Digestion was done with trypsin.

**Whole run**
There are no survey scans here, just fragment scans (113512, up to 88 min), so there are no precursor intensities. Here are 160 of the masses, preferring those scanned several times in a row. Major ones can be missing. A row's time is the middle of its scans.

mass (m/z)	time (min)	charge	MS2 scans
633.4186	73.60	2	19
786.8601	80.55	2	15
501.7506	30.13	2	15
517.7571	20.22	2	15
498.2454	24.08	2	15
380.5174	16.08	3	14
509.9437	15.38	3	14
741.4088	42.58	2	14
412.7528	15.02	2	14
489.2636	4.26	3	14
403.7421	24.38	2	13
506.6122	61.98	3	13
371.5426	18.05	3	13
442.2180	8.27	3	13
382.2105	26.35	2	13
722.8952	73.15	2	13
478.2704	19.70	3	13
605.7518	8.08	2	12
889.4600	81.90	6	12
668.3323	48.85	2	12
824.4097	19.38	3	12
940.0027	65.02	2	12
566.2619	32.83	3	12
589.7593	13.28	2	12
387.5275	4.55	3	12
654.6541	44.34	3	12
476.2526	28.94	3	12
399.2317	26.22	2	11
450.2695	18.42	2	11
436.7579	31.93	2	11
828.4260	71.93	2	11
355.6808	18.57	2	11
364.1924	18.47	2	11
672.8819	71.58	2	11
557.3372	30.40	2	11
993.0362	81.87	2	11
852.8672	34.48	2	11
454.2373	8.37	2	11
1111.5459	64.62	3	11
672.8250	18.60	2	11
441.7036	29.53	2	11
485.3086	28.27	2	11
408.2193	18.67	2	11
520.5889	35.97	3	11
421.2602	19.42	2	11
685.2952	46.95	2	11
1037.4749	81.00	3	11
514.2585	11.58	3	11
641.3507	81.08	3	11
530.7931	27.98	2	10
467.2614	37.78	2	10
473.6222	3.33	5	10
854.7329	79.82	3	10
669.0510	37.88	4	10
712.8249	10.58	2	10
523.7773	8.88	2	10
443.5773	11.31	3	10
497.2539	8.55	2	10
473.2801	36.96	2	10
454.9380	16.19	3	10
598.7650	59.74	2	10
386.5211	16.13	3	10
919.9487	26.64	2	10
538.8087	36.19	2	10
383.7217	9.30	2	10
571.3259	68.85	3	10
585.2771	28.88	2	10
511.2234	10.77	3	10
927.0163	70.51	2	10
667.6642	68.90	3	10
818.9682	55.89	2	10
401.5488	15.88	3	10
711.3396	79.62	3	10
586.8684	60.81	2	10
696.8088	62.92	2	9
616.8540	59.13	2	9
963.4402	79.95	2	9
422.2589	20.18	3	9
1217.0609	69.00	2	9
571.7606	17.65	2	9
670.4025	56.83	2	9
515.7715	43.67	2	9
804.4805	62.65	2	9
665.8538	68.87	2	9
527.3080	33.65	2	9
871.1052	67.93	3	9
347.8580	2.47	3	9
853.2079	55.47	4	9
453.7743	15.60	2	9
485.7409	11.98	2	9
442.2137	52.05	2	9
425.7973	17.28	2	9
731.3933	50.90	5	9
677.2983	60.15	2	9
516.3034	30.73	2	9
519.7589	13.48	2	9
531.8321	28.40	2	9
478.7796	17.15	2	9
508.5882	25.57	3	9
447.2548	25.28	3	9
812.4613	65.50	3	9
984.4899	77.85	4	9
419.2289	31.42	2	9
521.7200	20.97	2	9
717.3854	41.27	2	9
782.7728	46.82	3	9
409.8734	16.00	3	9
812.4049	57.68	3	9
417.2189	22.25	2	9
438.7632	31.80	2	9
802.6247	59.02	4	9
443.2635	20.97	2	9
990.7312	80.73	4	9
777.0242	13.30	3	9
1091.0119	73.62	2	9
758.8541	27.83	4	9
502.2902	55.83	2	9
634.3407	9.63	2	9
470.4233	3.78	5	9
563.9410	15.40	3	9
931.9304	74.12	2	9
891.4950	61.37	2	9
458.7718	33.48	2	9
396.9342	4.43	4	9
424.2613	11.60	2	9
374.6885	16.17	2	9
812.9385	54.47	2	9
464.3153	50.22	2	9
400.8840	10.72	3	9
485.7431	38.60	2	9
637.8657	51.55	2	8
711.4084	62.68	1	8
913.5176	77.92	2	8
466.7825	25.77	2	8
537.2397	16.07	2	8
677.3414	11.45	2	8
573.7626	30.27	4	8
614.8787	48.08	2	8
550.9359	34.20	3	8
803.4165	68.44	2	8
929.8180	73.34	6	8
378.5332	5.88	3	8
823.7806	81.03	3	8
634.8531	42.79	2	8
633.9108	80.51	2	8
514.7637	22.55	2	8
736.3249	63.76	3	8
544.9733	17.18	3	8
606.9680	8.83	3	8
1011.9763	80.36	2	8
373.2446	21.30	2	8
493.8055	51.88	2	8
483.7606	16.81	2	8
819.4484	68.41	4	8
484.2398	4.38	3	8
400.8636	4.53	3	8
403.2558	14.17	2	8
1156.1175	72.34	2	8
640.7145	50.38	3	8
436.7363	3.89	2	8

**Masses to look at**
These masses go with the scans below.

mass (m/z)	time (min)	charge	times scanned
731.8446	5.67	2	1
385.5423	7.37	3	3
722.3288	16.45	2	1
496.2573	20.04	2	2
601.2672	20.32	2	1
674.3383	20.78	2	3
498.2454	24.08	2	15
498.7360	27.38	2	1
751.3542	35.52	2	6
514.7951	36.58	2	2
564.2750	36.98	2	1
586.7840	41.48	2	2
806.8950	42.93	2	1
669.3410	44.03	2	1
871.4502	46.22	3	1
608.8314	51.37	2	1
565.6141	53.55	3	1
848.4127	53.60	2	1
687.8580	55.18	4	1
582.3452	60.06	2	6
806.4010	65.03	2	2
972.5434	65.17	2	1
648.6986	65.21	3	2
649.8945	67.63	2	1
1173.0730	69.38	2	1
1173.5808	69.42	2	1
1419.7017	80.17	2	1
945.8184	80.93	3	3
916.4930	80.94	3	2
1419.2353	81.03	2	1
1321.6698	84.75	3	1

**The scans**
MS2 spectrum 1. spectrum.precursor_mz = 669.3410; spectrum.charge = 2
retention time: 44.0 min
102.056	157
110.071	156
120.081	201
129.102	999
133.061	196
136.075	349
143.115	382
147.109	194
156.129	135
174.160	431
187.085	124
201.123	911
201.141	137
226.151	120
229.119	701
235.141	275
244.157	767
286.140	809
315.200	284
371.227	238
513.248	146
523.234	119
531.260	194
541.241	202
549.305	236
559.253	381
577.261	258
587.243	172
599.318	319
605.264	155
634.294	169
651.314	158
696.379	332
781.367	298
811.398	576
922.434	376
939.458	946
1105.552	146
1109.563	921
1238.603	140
Interpretation: VEGIQDFSFAPK
Probability: 99%
Fragment assignments: E immonium at 102.06; F immonium at 120.08; y1-H2O at 129.10; a2 at 201.12; b2 at 229.12; b3 at 286.14; y3 at 315.20; y5 at 549.31; y7 at 811.40; y8-NH3 at 922.43; y8 at 939.46; y10 at 1109.56; y11 at 1238.60

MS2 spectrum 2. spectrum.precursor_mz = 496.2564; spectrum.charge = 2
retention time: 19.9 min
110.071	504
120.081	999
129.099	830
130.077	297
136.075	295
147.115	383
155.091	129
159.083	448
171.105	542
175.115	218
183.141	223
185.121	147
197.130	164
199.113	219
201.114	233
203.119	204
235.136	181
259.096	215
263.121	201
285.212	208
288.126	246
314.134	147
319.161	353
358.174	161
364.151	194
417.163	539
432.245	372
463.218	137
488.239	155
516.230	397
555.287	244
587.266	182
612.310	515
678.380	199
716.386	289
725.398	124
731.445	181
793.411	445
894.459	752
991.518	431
Interpretation: PTDFVIGDK
Probability: 99%
Fragment assignments: F immonium at 120.08; y1 at 147.12; b3 at 314.13; y3 at 319.16; TDF internal at 364.15; y4 at 432.25; TDFV internal at 463.22; y6 at 678.38; y7 at 793.41; y8 at 894.46

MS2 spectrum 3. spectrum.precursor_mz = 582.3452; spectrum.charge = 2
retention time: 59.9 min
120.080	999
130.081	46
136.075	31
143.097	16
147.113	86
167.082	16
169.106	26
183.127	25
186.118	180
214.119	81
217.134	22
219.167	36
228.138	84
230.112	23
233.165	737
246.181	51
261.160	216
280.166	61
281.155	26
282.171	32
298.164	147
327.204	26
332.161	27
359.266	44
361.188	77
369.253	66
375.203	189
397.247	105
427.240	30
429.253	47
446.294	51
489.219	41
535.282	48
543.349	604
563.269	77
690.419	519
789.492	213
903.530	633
Interpretation: FLNVFPSLVK
Probability: 99%
Fragment assignments: F immonium at 120.08; y1 at 147.11; NV internal at 214.12; a2 at 233.17; y2 at 246.18; b2 at 261.16; LNV internal at 327.20; FPS internal at 332.16; y3 at 359.27; NVF internal at 361.19; b3 at 375.20; PSLV internal at 397.25; y4 at 446.29; y5 at 543.35; y6 at 690.42; y7 at 789.49; y8 at 903.53

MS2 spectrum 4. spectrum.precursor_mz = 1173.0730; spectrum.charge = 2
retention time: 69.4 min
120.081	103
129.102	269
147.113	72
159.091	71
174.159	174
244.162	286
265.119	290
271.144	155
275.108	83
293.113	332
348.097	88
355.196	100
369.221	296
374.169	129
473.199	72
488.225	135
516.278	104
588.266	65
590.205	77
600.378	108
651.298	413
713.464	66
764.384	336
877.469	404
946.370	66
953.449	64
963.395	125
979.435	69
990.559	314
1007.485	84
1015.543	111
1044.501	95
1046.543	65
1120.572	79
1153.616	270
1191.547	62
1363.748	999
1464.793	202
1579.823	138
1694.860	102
Interpretation: EYVGSNDDTPLYIIIYDEPK at M+1
Probability: 98%
Fragment assignments: y1-H2O at 129.10; y1 at 147.11; y2 at 244.16; a2 at 265.12; b2 at 293.11; y3-H2O at 355.20; b3-H2O at 374.17; PLYII internal at 600.38; y5 at 651.30; PLYIII internal at 713.46; y6 at 764.38; y7 at 877.47; y8 at 990.56; y9 at 1153.62; y11 at 1363.75; y12 at 1464.79; y13 at 1579.82; y14 at 1694.86

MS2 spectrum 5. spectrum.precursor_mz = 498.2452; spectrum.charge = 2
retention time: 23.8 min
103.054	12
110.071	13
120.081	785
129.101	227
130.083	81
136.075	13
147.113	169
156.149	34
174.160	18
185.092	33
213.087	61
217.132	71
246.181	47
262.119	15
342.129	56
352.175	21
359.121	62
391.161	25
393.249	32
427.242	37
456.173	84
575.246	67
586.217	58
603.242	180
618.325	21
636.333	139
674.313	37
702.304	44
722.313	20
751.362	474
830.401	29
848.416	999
Interpretation: FPDENFVK
Probability: 99%
Fragment assignments: F immonium at 120.08; y1-H2O at 129.10; y1 at 147.11; PD-CO internal at 185.09; PD internal at 213.09; a2 at 217.13; y2 at 246.18; NF internal at 262.12; PDE internal at 342.13; DEN internal at 359.12; ENF internal at 391.16; y3 at 393.25; PDEN internal at 456.17; a5 at 575.25; b5-NH3 at 586.22; b5 at 603.24; y5-H2O at 618.33; y5 at 636.33; PDENFV internal at 702.30; y6 at 751.36; y7-H2O at 830.40; y7 at 848.42

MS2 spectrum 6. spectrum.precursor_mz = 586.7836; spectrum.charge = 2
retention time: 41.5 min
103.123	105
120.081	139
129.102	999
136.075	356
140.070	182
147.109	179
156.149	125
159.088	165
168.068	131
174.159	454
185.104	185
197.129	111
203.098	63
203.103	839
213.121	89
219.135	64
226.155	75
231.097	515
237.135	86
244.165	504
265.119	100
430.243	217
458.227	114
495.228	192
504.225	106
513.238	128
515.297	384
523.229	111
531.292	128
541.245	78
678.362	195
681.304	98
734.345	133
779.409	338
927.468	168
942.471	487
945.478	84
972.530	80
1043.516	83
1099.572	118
Interpretation: TEYTFTWPK
Probability: 99%
Fragment assignments: F immonium at 120.08; y1-H2O at 129.10; Y immonium at 136.08; a2 at 203.10; y2-H2O at 226.16; b2 at 231.10; y2 at 244.17; YT internal at 265.12; y3 at 430.24; y4 at 531.29; y5 at 678.36; y6 at 779.41; y7 at 942.47

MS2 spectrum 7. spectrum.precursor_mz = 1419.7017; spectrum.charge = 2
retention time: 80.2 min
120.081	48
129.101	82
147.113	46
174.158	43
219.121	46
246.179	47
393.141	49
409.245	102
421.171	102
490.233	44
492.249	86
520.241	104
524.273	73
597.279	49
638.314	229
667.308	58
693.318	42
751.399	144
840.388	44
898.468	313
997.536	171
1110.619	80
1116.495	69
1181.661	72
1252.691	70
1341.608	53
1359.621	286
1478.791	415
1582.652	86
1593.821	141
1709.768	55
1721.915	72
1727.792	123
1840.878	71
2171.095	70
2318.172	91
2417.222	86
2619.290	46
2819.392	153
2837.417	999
Interpretation: FASDVFSTNFKDPEAAIVFINDYVK at M+1
Probability: 99%
Fragment assignments: F immonium at 120.08; y1-H2O at 129.10; y1 at 147.11; y2 at 246.18; NDY internal at 393.14; y3 at 409.25; b4 at 421.17; FIND internal at 490.23; a5 at 492.25; b5 at 520.24; y4 at 524.27; y5 at 638.31; b6 at 667.31; y6 at 751.40; y7 at 898.47; y8 at 997.54; y9 at 1110.62; b10 at 1116.50; y10 at 1181.66; y11 at 1252.69; b12-H2O at 1341.61; b12 at 1359.62; y13 at 1478.79; y14 at 1593.82; b16-H2O at 1709.77; y15 at 1721.92; b16 at 1727.79; b17 at 1840.88; y19 at 2171.10; y20 at 2318.17; y21 at 2417.22; y23 at 2619.29; prec at 2837.42

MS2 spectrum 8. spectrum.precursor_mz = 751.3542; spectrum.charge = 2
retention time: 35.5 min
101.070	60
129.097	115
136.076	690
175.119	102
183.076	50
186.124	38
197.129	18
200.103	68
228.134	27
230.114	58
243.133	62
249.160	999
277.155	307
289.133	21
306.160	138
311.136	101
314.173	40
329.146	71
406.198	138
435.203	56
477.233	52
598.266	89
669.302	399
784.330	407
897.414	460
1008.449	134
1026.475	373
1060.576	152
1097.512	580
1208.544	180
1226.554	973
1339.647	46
Interpretation: YIEAQLDAYEMR
Probability: 99%
Fragment assignments: Q immonium at 101.07; Y immonium at 136.08; y1 at 175.12; AQ internal at 200.10; IE internal at 243.13; a2 at 249.16; b2 at 277.16; y2-NH3 at 289.13; y2 at 306.16; EAQ-H2O internal at 311.14; IEA internal at 314.17; EAQ internal at 329.15; b3 at 406.20; y3 at 435.20; b4 at 477.23; y4 at 598.27; y5 at 669.30; y6 at 784.33; y7 at 897.41; y8-NH3 at 1008.45

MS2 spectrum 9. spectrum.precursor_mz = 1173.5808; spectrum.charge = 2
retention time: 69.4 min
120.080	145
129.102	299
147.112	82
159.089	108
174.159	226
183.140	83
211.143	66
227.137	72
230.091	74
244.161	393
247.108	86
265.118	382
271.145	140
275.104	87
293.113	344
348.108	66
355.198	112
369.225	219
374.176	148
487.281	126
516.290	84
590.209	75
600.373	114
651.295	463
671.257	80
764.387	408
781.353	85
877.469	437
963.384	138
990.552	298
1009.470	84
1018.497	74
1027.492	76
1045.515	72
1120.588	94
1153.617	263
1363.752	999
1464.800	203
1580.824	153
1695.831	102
Interpretation: EYVGSNDDTPLYIIIYDEPK at M+2
Probability: 90%
Fragment assignments: y1-H2O at 129.10; y1 at 147.11; PL internal at 211.14; y2-NH3 at 227.14; a2 at 265.12; b2-H2O at 275.10; b2 at 293.11; y3-H2O at 355.20; b3-H2O at 374.18; PLYII internal at 600.37; y5 at 651.30; y6 at 764.39; y7 at 877.47; y8 at 990.55; y9 at 1153.62; y11 at 1363.75; y12 at 1464.80

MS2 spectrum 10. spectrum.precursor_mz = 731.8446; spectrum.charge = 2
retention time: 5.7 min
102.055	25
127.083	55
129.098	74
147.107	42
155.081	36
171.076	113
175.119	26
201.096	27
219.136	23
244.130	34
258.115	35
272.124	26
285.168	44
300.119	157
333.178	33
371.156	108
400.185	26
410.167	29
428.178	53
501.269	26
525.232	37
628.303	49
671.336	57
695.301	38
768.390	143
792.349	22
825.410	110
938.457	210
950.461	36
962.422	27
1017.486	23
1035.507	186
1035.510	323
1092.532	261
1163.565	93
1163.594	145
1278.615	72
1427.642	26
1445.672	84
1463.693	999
Interpretation: TGETGASGPPGFAGEK
Probability: 60%
Runners-up: something unlisted (40%)
Fragment assignments: E immonium at 102.06; y3 at 333.18; b4-H2O at 371.16; b5-H2O at 428.18; y11 at 1017.49

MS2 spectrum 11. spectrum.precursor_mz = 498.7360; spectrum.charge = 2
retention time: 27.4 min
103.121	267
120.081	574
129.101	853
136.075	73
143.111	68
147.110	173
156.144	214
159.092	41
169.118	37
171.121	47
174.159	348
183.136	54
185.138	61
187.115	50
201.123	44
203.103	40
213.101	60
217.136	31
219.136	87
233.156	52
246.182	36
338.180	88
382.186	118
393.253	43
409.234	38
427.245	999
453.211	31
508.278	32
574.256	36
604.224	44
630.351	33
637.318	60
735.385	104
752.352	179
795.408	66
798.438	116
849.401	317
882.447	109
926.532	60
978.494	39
Relative to scan 5, the neutral mass is about 0.98 Da heavier. Shared peaks include scan 5's y2 and y3. Moved by the same mass: scan 5's b5 to 604.22, y5 to 637.32, y6 to 752.35, y7 to 849.40.
Interpretation: FPDEN(deam)FVK
Probability: 99%
Fragment assignments: F immonium at 120.08; y1-H2O at 129.10; a2 at 217.14; y2 at 246.18; y3 at 393.25; y4 at 508.28; b5 at 604.22; y5 at 637.32; y6 at 752.35; y7 at 849.40

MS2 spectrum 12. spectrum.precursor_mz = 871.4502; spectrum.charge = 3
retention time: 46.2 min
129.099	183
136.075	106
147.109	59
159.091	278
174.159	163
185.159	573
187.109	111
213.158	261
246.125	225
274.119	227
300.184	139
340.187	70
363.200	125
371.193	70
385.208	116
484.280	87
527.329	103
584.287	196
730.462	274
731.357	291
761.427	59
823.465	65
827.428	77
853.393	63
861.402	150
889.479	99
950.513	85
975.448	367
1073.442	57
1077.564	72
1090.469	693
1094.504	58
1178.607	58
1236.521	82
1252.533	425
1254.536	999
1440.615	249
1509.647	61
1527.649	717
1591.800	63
Interpretation: LAAEVPLEPTPSASATTSGASFPSVPK
Probability: 90%
Fragment assignments: b4 at 385.21; b5 at 484.28; y5 at 527.33; y7 at 761.43; b8 at 823.47; y9 at 889.48; y11 at 1077.56; y12 at 1178.61; y17 at 1591.80

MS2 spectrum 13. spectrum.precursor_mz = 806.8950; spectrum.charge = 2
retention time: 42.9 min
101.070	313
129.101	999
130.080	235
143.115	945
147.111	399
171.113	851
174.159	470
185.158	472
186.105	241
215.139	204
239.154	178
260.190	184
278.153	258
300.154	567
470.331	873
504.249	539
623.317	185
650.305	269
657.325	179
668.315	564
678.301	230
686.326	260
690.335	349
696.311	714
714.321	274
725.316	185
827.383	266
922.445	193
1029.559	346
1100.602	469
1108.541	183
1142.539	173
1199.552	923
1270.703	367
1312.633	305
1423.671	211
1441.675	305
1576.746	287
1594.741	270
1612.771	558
Interpretation: AVEIGSLDHWPEMK at M+1
Probability: 99%
Fragment assignments: y1-H2O at 129.10; a2 at 143.12; y1 at 147.11; b2 at 171.11; y2 at 278.15; b3 at 300.15; y4 at 504.25; y5 at 690.34; y6 at 827.38; b10 at 1108.54; y9 at 1142.54; y10 at 1199.55; y11 at 1312.63; y12-H2O at 1423.67; y12 at 1441.68

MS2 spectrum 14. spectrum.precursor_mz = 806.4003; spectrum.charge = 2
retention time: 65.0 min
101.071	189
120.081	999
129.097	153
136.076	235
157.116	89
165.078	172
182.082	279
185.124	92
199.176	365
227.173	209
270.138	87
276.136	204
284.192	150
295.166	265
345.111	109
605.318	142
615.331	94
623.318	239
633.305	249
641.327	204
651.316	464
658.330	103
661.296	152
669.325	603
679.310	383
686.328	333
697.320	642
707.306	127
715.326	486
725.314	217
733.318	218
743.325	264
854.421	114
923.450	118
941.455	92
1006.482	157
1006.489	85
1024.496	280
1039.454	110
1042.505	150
Interpretation: IIGVDSPDGSTFQLY
Probability: 99%
Fragment assignments: Q immonium at 101.07; F immonium at 120.08; Y immonium at 136.08; y1 at 182.08; b2 at 227.17; b3 at 284.19; y2 at 295.17; b9 at 854.42; b10-H2O at 923.45; b10 at 941.46; b11-H2O at 1024.50; b11 at 1042.51

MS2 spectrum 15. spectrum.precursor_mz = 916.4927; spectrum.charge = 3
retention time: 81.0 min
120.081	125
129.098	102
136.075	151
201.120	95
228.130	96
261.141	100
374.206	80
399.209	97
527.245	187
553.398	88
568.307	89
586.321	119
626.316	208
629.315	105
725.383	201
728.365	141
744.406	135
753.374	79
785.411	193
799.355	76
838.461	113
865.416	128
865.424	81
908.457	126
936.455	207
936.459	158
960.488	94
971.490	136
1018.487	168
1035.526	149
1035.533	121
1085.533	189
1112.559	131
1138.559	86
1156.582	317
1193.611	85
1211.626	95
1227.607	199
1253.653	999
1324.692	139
Interpretation: LNSASIPSNVEVVIAPPAAYLDHAVSL
Probability: 90%
Fragment assignments: Y immonium at 136.08; PSNVE internal at 527.25; b6-H2O at 568.31; b6 at 586.32; PSNVEV internal at 626.32; b8-NH3 at 753.37; b11 at 1112.56; b12-H2O at 1193.61; b12 at 1211.63; y12 at 1253.65; y13 at 1324.69

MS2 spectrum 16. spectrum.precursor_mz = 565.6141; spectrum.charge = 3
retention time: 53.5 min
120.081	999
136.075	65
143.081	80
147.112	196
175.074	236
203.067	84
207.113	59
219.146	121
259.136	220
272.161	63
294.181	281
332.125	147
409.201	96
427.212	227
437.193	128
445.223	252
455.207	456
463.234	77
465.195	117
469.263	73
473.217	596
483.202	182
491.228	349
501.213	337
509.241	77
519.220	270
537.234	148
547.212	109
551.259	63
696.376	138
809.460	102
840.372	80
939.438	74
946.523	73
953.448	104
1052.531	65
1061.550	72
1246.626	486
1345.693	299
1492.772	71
Interpretation: DSFVGQDHIMSALFK
Probability: 99%
Fragment assignments: F immonium at 120.08; y1 at 147.11; a2 at 175.07; b2 at 203.07; SAL internal at 272.16; y2 at 294.18; b3-H2O at 332.13; b9-H2O^2+ at 491.23; y6 at 696.38; y7 at 809.46; y8 at 946.52; y9 at 1061.55; y11 at 1246.63; y12 at 1345.69; y13 at 1492.77

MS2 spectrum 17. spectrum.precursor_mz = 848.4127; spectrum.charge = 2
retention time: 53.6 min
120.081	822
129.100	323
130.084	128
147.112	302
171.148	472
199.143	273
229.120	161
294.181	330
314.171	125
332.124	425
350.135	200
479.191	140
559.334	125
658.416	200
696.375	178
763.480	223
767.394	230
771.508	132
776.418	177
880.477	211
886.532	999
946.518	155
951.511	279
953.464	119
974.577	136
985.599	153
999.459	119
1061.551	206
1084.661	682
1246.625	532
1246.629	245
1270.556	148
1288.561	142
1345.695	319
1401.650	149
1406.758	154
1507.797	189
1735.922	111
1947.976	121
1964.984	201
Interpretation: DSFVGQDHIMSALFK at M+1
Probability: 99%
Fragment assignments: F immonium at 120.08; y1-NH3 at 130.08; y1 at 147.11; y2 at 294.18; b3-H2O at 332.12; b3 at 350.14; y6 at 696.38; y8 at 946.52; b9 at 999.46; y9 at 1061.55; y11 at 1246.63; b12-H2O at 1270.56; b12 at 1288.56; y12 at 1345.70; b13 at 1401.65

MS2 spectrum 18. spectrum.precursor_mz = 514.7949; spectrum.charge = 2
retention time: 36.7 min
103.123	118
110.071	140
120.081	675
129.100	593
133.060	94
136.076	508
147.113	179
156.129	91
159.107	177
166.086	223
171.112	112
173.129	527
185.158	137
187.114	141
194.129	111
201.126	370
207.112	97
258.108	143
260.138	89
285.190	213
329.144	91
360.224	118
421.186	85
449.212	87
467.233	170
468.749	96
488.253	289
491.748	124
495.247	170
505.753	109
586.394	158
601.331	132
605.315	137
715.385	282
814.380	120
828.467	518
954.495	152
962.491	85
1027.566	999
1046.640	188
Interpretation: SILNLPM(ox)PK
Probability: 85%
Runners-up: something unlisted (15%)
Fragment assignments: y1 at 147.11; a2 at 173.13; b2 at 201.13; y4 at 488.25; y5 at 601.33; y6 at 715.39; y7 at 828.47

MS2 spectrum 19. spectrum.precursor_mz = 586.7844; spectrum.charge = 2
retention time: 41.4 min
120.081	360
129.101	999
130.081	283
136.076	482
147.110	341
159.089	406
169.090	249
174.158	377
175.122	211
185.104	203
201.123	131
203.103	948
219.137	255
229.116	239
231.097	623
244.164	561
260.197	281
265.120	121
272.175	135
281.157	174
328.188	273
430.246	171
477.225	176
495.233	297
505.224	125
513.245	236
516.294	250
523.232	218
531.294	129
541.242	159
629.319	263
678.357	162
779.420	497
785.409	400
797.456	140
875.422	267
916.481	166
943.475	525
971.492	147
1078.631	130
The same precursor as scan 6 and at about the same time. The peaks in common include that scan's b2, y2, y3, y4, y5 and y6.
Interpretation: TEYTFTWPK
Probability: 99%
Fragment assignments: F immonium at 120.08; y1-H2O at 129.10; Y immonium at 136.08; y1 at 147.11; W immonium at 159.09; a2 at 203.10; b2 at 231.10; y2 at 244.16; y3 at 430.25; y4 at 531.29; y5 at 678.36; y6 at 779.42

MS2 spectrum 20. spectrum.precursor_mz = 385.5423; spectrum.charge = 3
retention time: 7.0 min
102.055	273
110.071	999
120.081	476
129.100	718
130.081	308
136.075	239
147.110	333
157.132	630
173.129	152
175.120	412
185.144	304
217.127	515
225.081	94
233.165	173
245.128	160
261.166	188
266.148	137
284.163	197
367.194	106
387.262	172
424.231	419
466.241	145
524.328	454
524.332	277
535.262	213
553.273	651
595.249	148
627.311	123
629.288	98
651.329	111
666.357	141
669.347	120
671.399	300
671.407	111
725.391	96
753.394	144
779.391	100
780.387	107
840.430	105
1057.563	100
Interpretation: PFLQHTFHK
Probability: 60%
Runners-up: something unlisted (40%)
Fragment assignments: H immonium at 110.07; F immonium at 120.08; y1 at 147.11; b2 at 245.13; y5-H2O at 651.33; y5 at 669.35; y6-H2O at 779.39; y6-NH3 at 780.39; y8 at 1057.56

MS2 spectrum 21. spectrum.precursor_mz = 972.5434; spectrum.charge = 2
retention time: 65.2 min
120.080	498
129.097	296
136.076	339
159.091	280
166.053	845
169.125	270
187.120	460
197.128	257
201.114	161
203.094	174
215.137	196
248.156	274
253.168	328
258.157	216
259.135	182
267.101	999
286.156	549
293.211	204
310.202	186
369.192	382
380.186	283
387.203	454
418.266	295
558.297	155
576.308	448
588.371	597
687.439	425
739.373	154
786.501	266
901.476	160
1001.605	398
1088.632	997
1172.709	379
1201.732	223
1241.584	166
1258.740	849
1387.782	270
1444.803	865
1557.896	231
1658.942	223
Interpretation: VWTLGEGLSSQVVGLAVTK
Probability: 99%
Fragment assignments: W immonium at 159.09; TL-H2O internal at 197.13; TL internal at 215.14; y2 at 248.16; a2 at 258.16; b2 at 286.16; b3-H2O at 369.19; b3 at 387.20; y4 at 418.27; y6 at 588.37; y7 at 687.44; y8 at 786.50; y10 at 1001.61; y11 at 1088.63; y12 at 1201.73; y13 at 1258.74; y14 at 1387.78; y15 at 1444.80; y16 at 1557.90; y17 at 1658.94

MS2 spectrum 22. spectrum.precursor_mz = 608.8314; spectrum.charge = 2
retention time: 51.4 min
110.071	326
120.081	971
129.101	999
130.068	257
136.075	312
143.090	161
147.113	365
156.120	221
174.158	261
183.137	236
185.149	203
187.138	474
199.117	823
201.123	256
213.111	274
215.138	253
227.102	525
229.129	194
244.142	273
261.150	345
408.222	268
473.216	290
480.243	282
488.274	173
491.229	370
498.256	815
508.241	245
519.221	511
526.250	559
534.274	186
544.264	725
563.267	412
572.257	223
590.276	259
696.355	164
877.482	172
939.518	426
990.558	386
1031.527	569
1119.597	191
Interpretation: PELENLLFNK
Probability: 99%
Fragment assignments: F immonium at 120.08; y1-H2O at 129.10; y1 at 147.11; b2 at 227.10; y3 at 408.22; b6 at 696.36; y7 at 877.48; y8 at 990.56; y9 at 1119.60

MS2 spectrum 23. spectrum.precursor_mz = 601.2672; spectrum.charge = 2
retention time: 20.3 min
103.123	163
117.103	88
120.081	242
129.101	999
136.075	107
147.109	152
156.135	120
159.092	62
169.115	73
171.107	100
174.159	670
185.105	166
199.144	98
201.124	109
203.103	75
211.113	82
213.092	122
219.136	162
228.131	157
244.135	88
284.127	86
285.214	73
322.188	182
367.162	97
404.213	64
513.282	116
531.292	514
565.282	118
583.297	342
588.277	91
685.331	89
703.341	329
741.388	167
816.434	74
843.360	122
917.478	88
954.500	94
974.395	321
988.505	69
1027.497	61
Interpretation: VQMNEYDFR
Probability: 90%
Fragment assignments: F immonium at 120.08; Y immonium at 136.08; b2 at 228.13; y2 at 322.19; y6 at 843.36; y7 at 974.40

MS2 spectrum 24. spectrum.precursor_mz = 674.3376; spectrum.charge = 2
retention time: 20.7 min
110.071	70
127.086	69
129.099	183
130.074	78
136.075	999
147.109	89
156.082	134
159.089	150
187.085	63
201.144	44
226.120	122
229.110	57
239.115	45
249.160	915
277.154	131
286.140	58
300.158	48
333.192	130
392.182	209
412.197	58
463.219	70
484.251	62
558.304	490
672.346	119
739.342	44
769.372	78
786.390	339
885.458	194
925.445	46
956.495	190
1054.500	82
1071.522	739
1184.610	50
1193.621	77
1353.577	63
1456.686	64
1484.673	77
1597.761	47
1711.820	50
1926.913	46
Interpretation: YIDAVNNPQWK
Probability: 99%
Fragment assignments: Y immonium at 136.08; PQ internal at 226.12; a2 at 249.16; b2 at 277.15; DAV internal at 286.14; IDA internal at 300.16; y2 at 333.19; b3 at 392.18; PQW internal at 412.20; b4 at 463.22; y4 at 558.30; y5 at 672.35; y6 at 786.39; y7 at 885.46; y8 at 956.50; y9-NH3 at 1054.50; y9 at 1071.52; y10 at 1184.61

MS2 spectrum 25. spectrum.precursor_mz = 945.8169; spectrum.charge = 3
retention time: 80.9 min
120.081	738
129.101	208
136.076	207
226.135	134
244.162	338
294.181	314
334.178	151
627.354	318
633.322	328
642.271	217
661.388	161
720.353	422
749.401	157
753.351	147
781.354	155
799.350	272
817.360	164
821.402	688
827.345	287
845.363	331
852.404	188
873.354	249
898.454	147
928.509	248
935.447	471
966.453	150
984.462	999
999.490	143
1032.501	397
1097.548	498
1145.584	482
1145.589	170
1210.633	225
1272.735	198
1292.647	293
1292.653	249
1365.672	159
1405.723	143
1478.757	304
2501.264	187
Interpretation: GYLPPVPVNSEDPLFLLYTSGSTGSPK
Probability: 90%
Fragment assignments: F immonium at 120.08; y1-H2O at 129.10; Y immonium at 136.08; PPV internal at 294.18; b3 at 334.18; b6 at 627.35; y7 at 633.32; PVNSED internal at 642.27; y8 at 720.35; y9 at 821.40; y10-H2O at 966.45; y10 at 984.46; y11 at 1097.55; y22-H2O^2+ at 1145.58; y12 at 1210.63; b13 at 1365.67; b14 at 1478.76

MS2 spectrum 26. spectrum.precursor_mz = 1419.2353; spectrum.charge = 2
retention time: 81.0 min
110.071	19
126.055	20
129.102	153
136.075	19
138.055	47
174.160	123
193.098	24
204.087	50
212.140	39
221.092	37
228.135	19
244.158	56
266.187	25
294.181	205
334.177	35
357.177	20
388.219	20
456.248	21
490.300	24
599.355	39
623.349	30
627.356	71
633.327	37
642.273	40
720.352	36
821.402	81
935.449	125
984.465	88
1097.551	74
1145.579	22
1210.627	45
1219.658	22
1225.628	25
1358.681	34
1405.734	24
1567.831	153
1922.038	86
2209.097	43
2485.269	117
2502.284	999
Interpretation: GYLPPVPVNSEDPLFLLYTSGSTGSPK at M+2
Probability: 90%
Fragment assignments: y1-H2O at 129.10; Y immonium at 136.08; a2 at 193.10; b2 at 221.09; PPV internal at 294.18; b3 at 334.18; y4 at 388.22; PPVPV internal at 490.30; a6 at 599.36; b6 at 627.36; y7 at 633.33; PVNSED internal at 642.27; y8 at 720.35; y9 at 821.40; y10 at 984.47; y11 at 1097.55; y22-H2O^2+ at 1145.58; y12 at 1210.63; y15 at 1567.83; y21 at 2209.10; y24-NH3 at 2485.27; y24 at 2502.28

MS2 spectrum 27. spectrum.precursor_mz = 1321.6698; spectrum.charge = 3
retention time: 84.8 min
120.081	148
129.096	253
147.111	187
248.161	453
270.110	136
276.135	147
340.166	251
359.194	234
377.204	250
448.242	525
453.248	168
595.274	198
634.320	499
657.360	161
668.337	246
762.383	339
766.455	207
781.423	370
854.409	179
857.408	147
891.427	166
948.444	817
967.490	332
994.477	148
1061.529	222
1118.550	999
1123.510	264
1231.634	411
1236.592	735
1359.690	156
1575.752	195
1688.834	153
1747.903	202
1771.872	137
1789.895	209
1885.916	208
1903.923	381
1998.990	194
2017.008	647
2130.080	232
Interpretation: GPDPEVYVHEIPGGQLTNLLFQAQQLGLGEQWAETK
Probability: 99%
Fragment assignments: F immonium at 120.08; y1 at 147.11; y2 at 248.16; b3 at 270.11; FQ internal at 276.14; y3-H2O at 359.19; y3 at 377.20; y4 at 448.24; PGGQL internal at 453.25; b6 at 595.27; y5 at 634.32; y6 at 762.38; b8 at 857.41; y7 at 891.43; y8 at 948.44; y9 at 1061.53; y10 at 1118.55; b10 at 1123.51; y11 at 1231.63; b11 at 1236.59; y12 at 1359.69; b15 at 1575.75; b16 at 1688.83; b17-H2O at 1771.87; b17 at 1789.90; b18-H2O at 1885.92; b18 at 1903.92; b19-H2O at 1998.99; b19 at 2017.01; b20 at 2130.08

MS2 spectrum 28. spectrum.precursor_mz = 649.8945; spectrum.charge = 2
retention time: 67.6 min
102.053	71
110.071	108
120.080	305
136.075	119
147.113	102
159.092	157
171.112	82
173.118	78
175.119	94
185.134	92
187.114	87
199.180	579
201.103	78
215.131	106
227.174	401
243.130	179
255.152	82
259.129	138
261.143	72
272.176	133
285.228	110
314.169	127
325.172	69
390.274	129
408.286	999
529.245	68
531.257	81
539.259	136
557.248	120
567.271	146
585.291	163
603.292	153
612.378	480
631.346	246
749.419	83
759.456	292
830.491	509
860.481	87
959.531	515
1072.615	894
Interpretation: IILEAFPNLLR
Probability: 99%
Fragment assignments: F immonium at 120.08; y1 at 175.12; a2 at 199.18; b2 at 227.17; LEA internal at 314.17; y5 at 612.38; y6 at 759.46; y7 at 830.49; y8 at 959.53; y9 at 1072.62

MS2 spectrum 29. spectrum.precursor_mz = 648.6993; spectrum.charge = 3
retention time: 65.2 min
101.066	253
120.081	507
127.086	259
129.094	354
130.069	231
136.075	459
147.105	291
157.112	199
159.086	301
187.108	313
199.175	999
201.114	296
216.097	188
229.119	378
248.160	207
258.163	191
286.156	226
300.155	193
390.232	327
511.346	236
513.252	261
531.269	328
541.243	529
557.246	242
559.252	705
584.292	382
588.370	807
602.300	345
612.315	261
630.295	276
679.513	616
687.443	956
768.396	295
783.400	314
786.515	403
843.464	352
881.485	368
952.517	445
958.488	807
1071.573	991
The same neutral mass as scan 21, in a different charge state and at about the same time. Shared peaks include that scan's b2, y2, y6, y7 and y8.
Interpretation: VWTLGEGLSSQVVGLAVTK
Probability: 90%
Fragment assignments: y2 at 248.16; a2 at 258.16; b2 at 286.16; y6 at 588.37; y7 at 687.44; y8 at 786.52

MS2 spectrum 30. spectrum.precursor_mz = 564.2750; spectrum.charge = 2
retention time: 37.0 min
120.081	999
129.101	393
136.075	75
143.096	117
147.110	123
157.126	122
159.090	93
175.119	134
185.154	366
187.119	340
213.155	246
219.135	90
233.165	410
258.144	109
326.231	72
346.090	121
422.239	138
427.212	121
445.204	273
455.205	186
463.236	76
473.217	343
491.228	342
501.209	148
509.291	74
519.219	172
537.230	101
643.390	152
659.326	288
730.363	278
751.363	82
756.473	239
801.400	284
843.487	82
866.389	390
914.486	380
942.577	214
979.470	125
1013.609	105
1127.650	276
Interpretation: FLDDDVFQK at M+1
Probability: 90%
Fragment assignments: F immonium at 120.08; y1-H2O at 129.10; a2 at 233.17; y2-NH3 at 258.14; DDD internal at 346.09; y3 at 422.24; y6 at 751.36; y7 at 866.39; y8 at 979.47

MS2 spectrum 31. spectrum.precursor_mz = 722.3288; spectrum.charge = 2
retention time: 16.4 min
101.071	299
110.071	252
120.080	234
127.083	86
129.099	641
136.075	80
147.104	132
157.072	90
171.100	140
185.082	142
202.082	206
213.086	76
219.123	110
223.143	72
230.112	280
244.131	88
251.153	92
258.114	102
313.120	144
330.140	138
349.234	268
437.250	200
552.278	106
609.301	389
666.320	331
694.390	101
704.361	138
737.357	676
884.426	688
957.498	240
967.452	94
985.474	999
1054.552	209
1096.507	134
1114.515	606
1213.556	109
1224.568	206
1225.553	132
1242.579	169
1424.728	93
Interpretation: SNQETFANDYVR
Probability: 99%
Fragment assignments: Q immonium at 101.07; F immonium at 120.08; Y immonium at 136.08; b2 at 202.08; b3 at 330.14; y3 at 437.25; y4 at 552.28; y5 at 666.32; y6 at 737.36; y7 at 884.43; y8 at 985.47; y9-H2O at 1096.51; y9 at 1114.52; y10-H2O at 1224.57; y10-NH3 at 1225.55; y10 at 1242.58

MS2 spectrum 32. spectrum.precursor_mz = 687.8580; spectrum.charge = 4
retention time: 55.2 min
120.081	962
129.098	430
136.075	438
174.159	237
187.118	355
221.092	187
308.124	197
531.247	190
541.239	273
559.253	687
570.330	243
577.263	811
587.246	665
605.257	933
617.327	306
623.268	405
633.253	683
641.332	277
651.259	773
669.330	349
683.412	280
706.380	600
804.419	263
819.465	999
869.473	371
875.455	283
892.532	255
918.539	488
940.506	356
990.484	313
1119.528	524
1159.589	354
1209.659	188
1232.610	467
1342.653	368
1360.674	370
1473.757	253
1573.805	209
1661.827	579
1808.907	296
Interpretation: AKVEAALADAFSTLQIEDASADDLRK
Probability: 90%
Fragment assignments: F immonium at 120.08; b6 at 570.33; b7 at 683.41; y7 at 804.42; b9 at 869.47; y8 at 875.46; b10 at 940.51; y9 at 990.48; y10 at 1119.53; y11 at 1232.61; y12-H2O at 1342.65; y12 at 1360.67; y13 at 1473.76; y15 at 1661.83; y16 at 1808.91

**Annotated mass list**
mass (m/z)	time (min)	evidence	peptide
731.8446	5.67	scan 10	TGETGASGPPGFAGEK (uncertain)
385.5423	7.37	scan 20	PFLQHTFHK (uncertain)
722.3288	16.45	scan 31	SNQETFANDYVR
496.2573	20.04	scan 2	PTDFVIGDK
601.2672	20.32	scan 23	VQMNEYDFR
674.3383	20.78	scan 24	YIDAVNNPQWK
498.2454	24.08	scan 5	FPDENFVK
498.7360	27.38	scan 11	FPDEN(deam)FVK
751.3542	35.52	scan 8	YIEAQLDAYEMR
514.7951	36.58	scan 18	SILNLPM(ox)PK
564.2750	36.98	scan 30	FLDDDVFQK at M+1
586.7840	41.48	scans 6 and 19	TEYTFTWPK
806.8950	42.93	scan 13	AVEIGSLDHWPEMK at M+1
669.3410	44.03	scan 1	VEGIQDFSFAPK
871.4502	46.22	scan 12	LAAEVPLEPTPSASATTSGASFPSVPK
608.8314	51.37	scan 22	PELENLLFNK
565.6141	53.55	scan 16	DSFVGQDHIMSALFK
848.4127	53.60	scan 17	DSFVGQDHIMSALFK at M+1
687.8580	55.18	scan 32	AKVEAALADAFSTLQIEDASADDLRK
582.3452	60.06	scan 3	FLNVFPSLVK
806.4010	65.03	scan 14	IIGVDSPDGSTFQLY
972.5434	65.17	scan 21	VWTLGEGLSSQVVGLAVTK
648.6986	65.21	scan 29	VWTLGEGLSSQVVGLAVTK
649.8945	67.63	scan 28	IILEAFPNLLR
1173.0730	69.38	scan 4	EYVGSNDDTPLYIIIYDEPK at M+1
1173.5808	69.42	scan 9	EYVGSNDDTPLYIIIYDEPK at M+2
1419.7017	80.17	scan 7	FASDVFSTNFKDPEAAIVFINDYVK at M+1
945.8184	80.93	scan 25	GYLPPVPVNSEDPLFLLYTSGSTGSPK
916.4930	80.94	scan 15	LNSASIPSNVEVVIAPPAAYLDHAVSL
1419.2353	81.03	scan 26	GYLPPVPVNSEDPLFLLYTSGSTGSPK at M+2
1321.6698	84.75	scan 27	GPDPEVYVHEIPGGQLTNLLFQAQQLGLGEQWAETK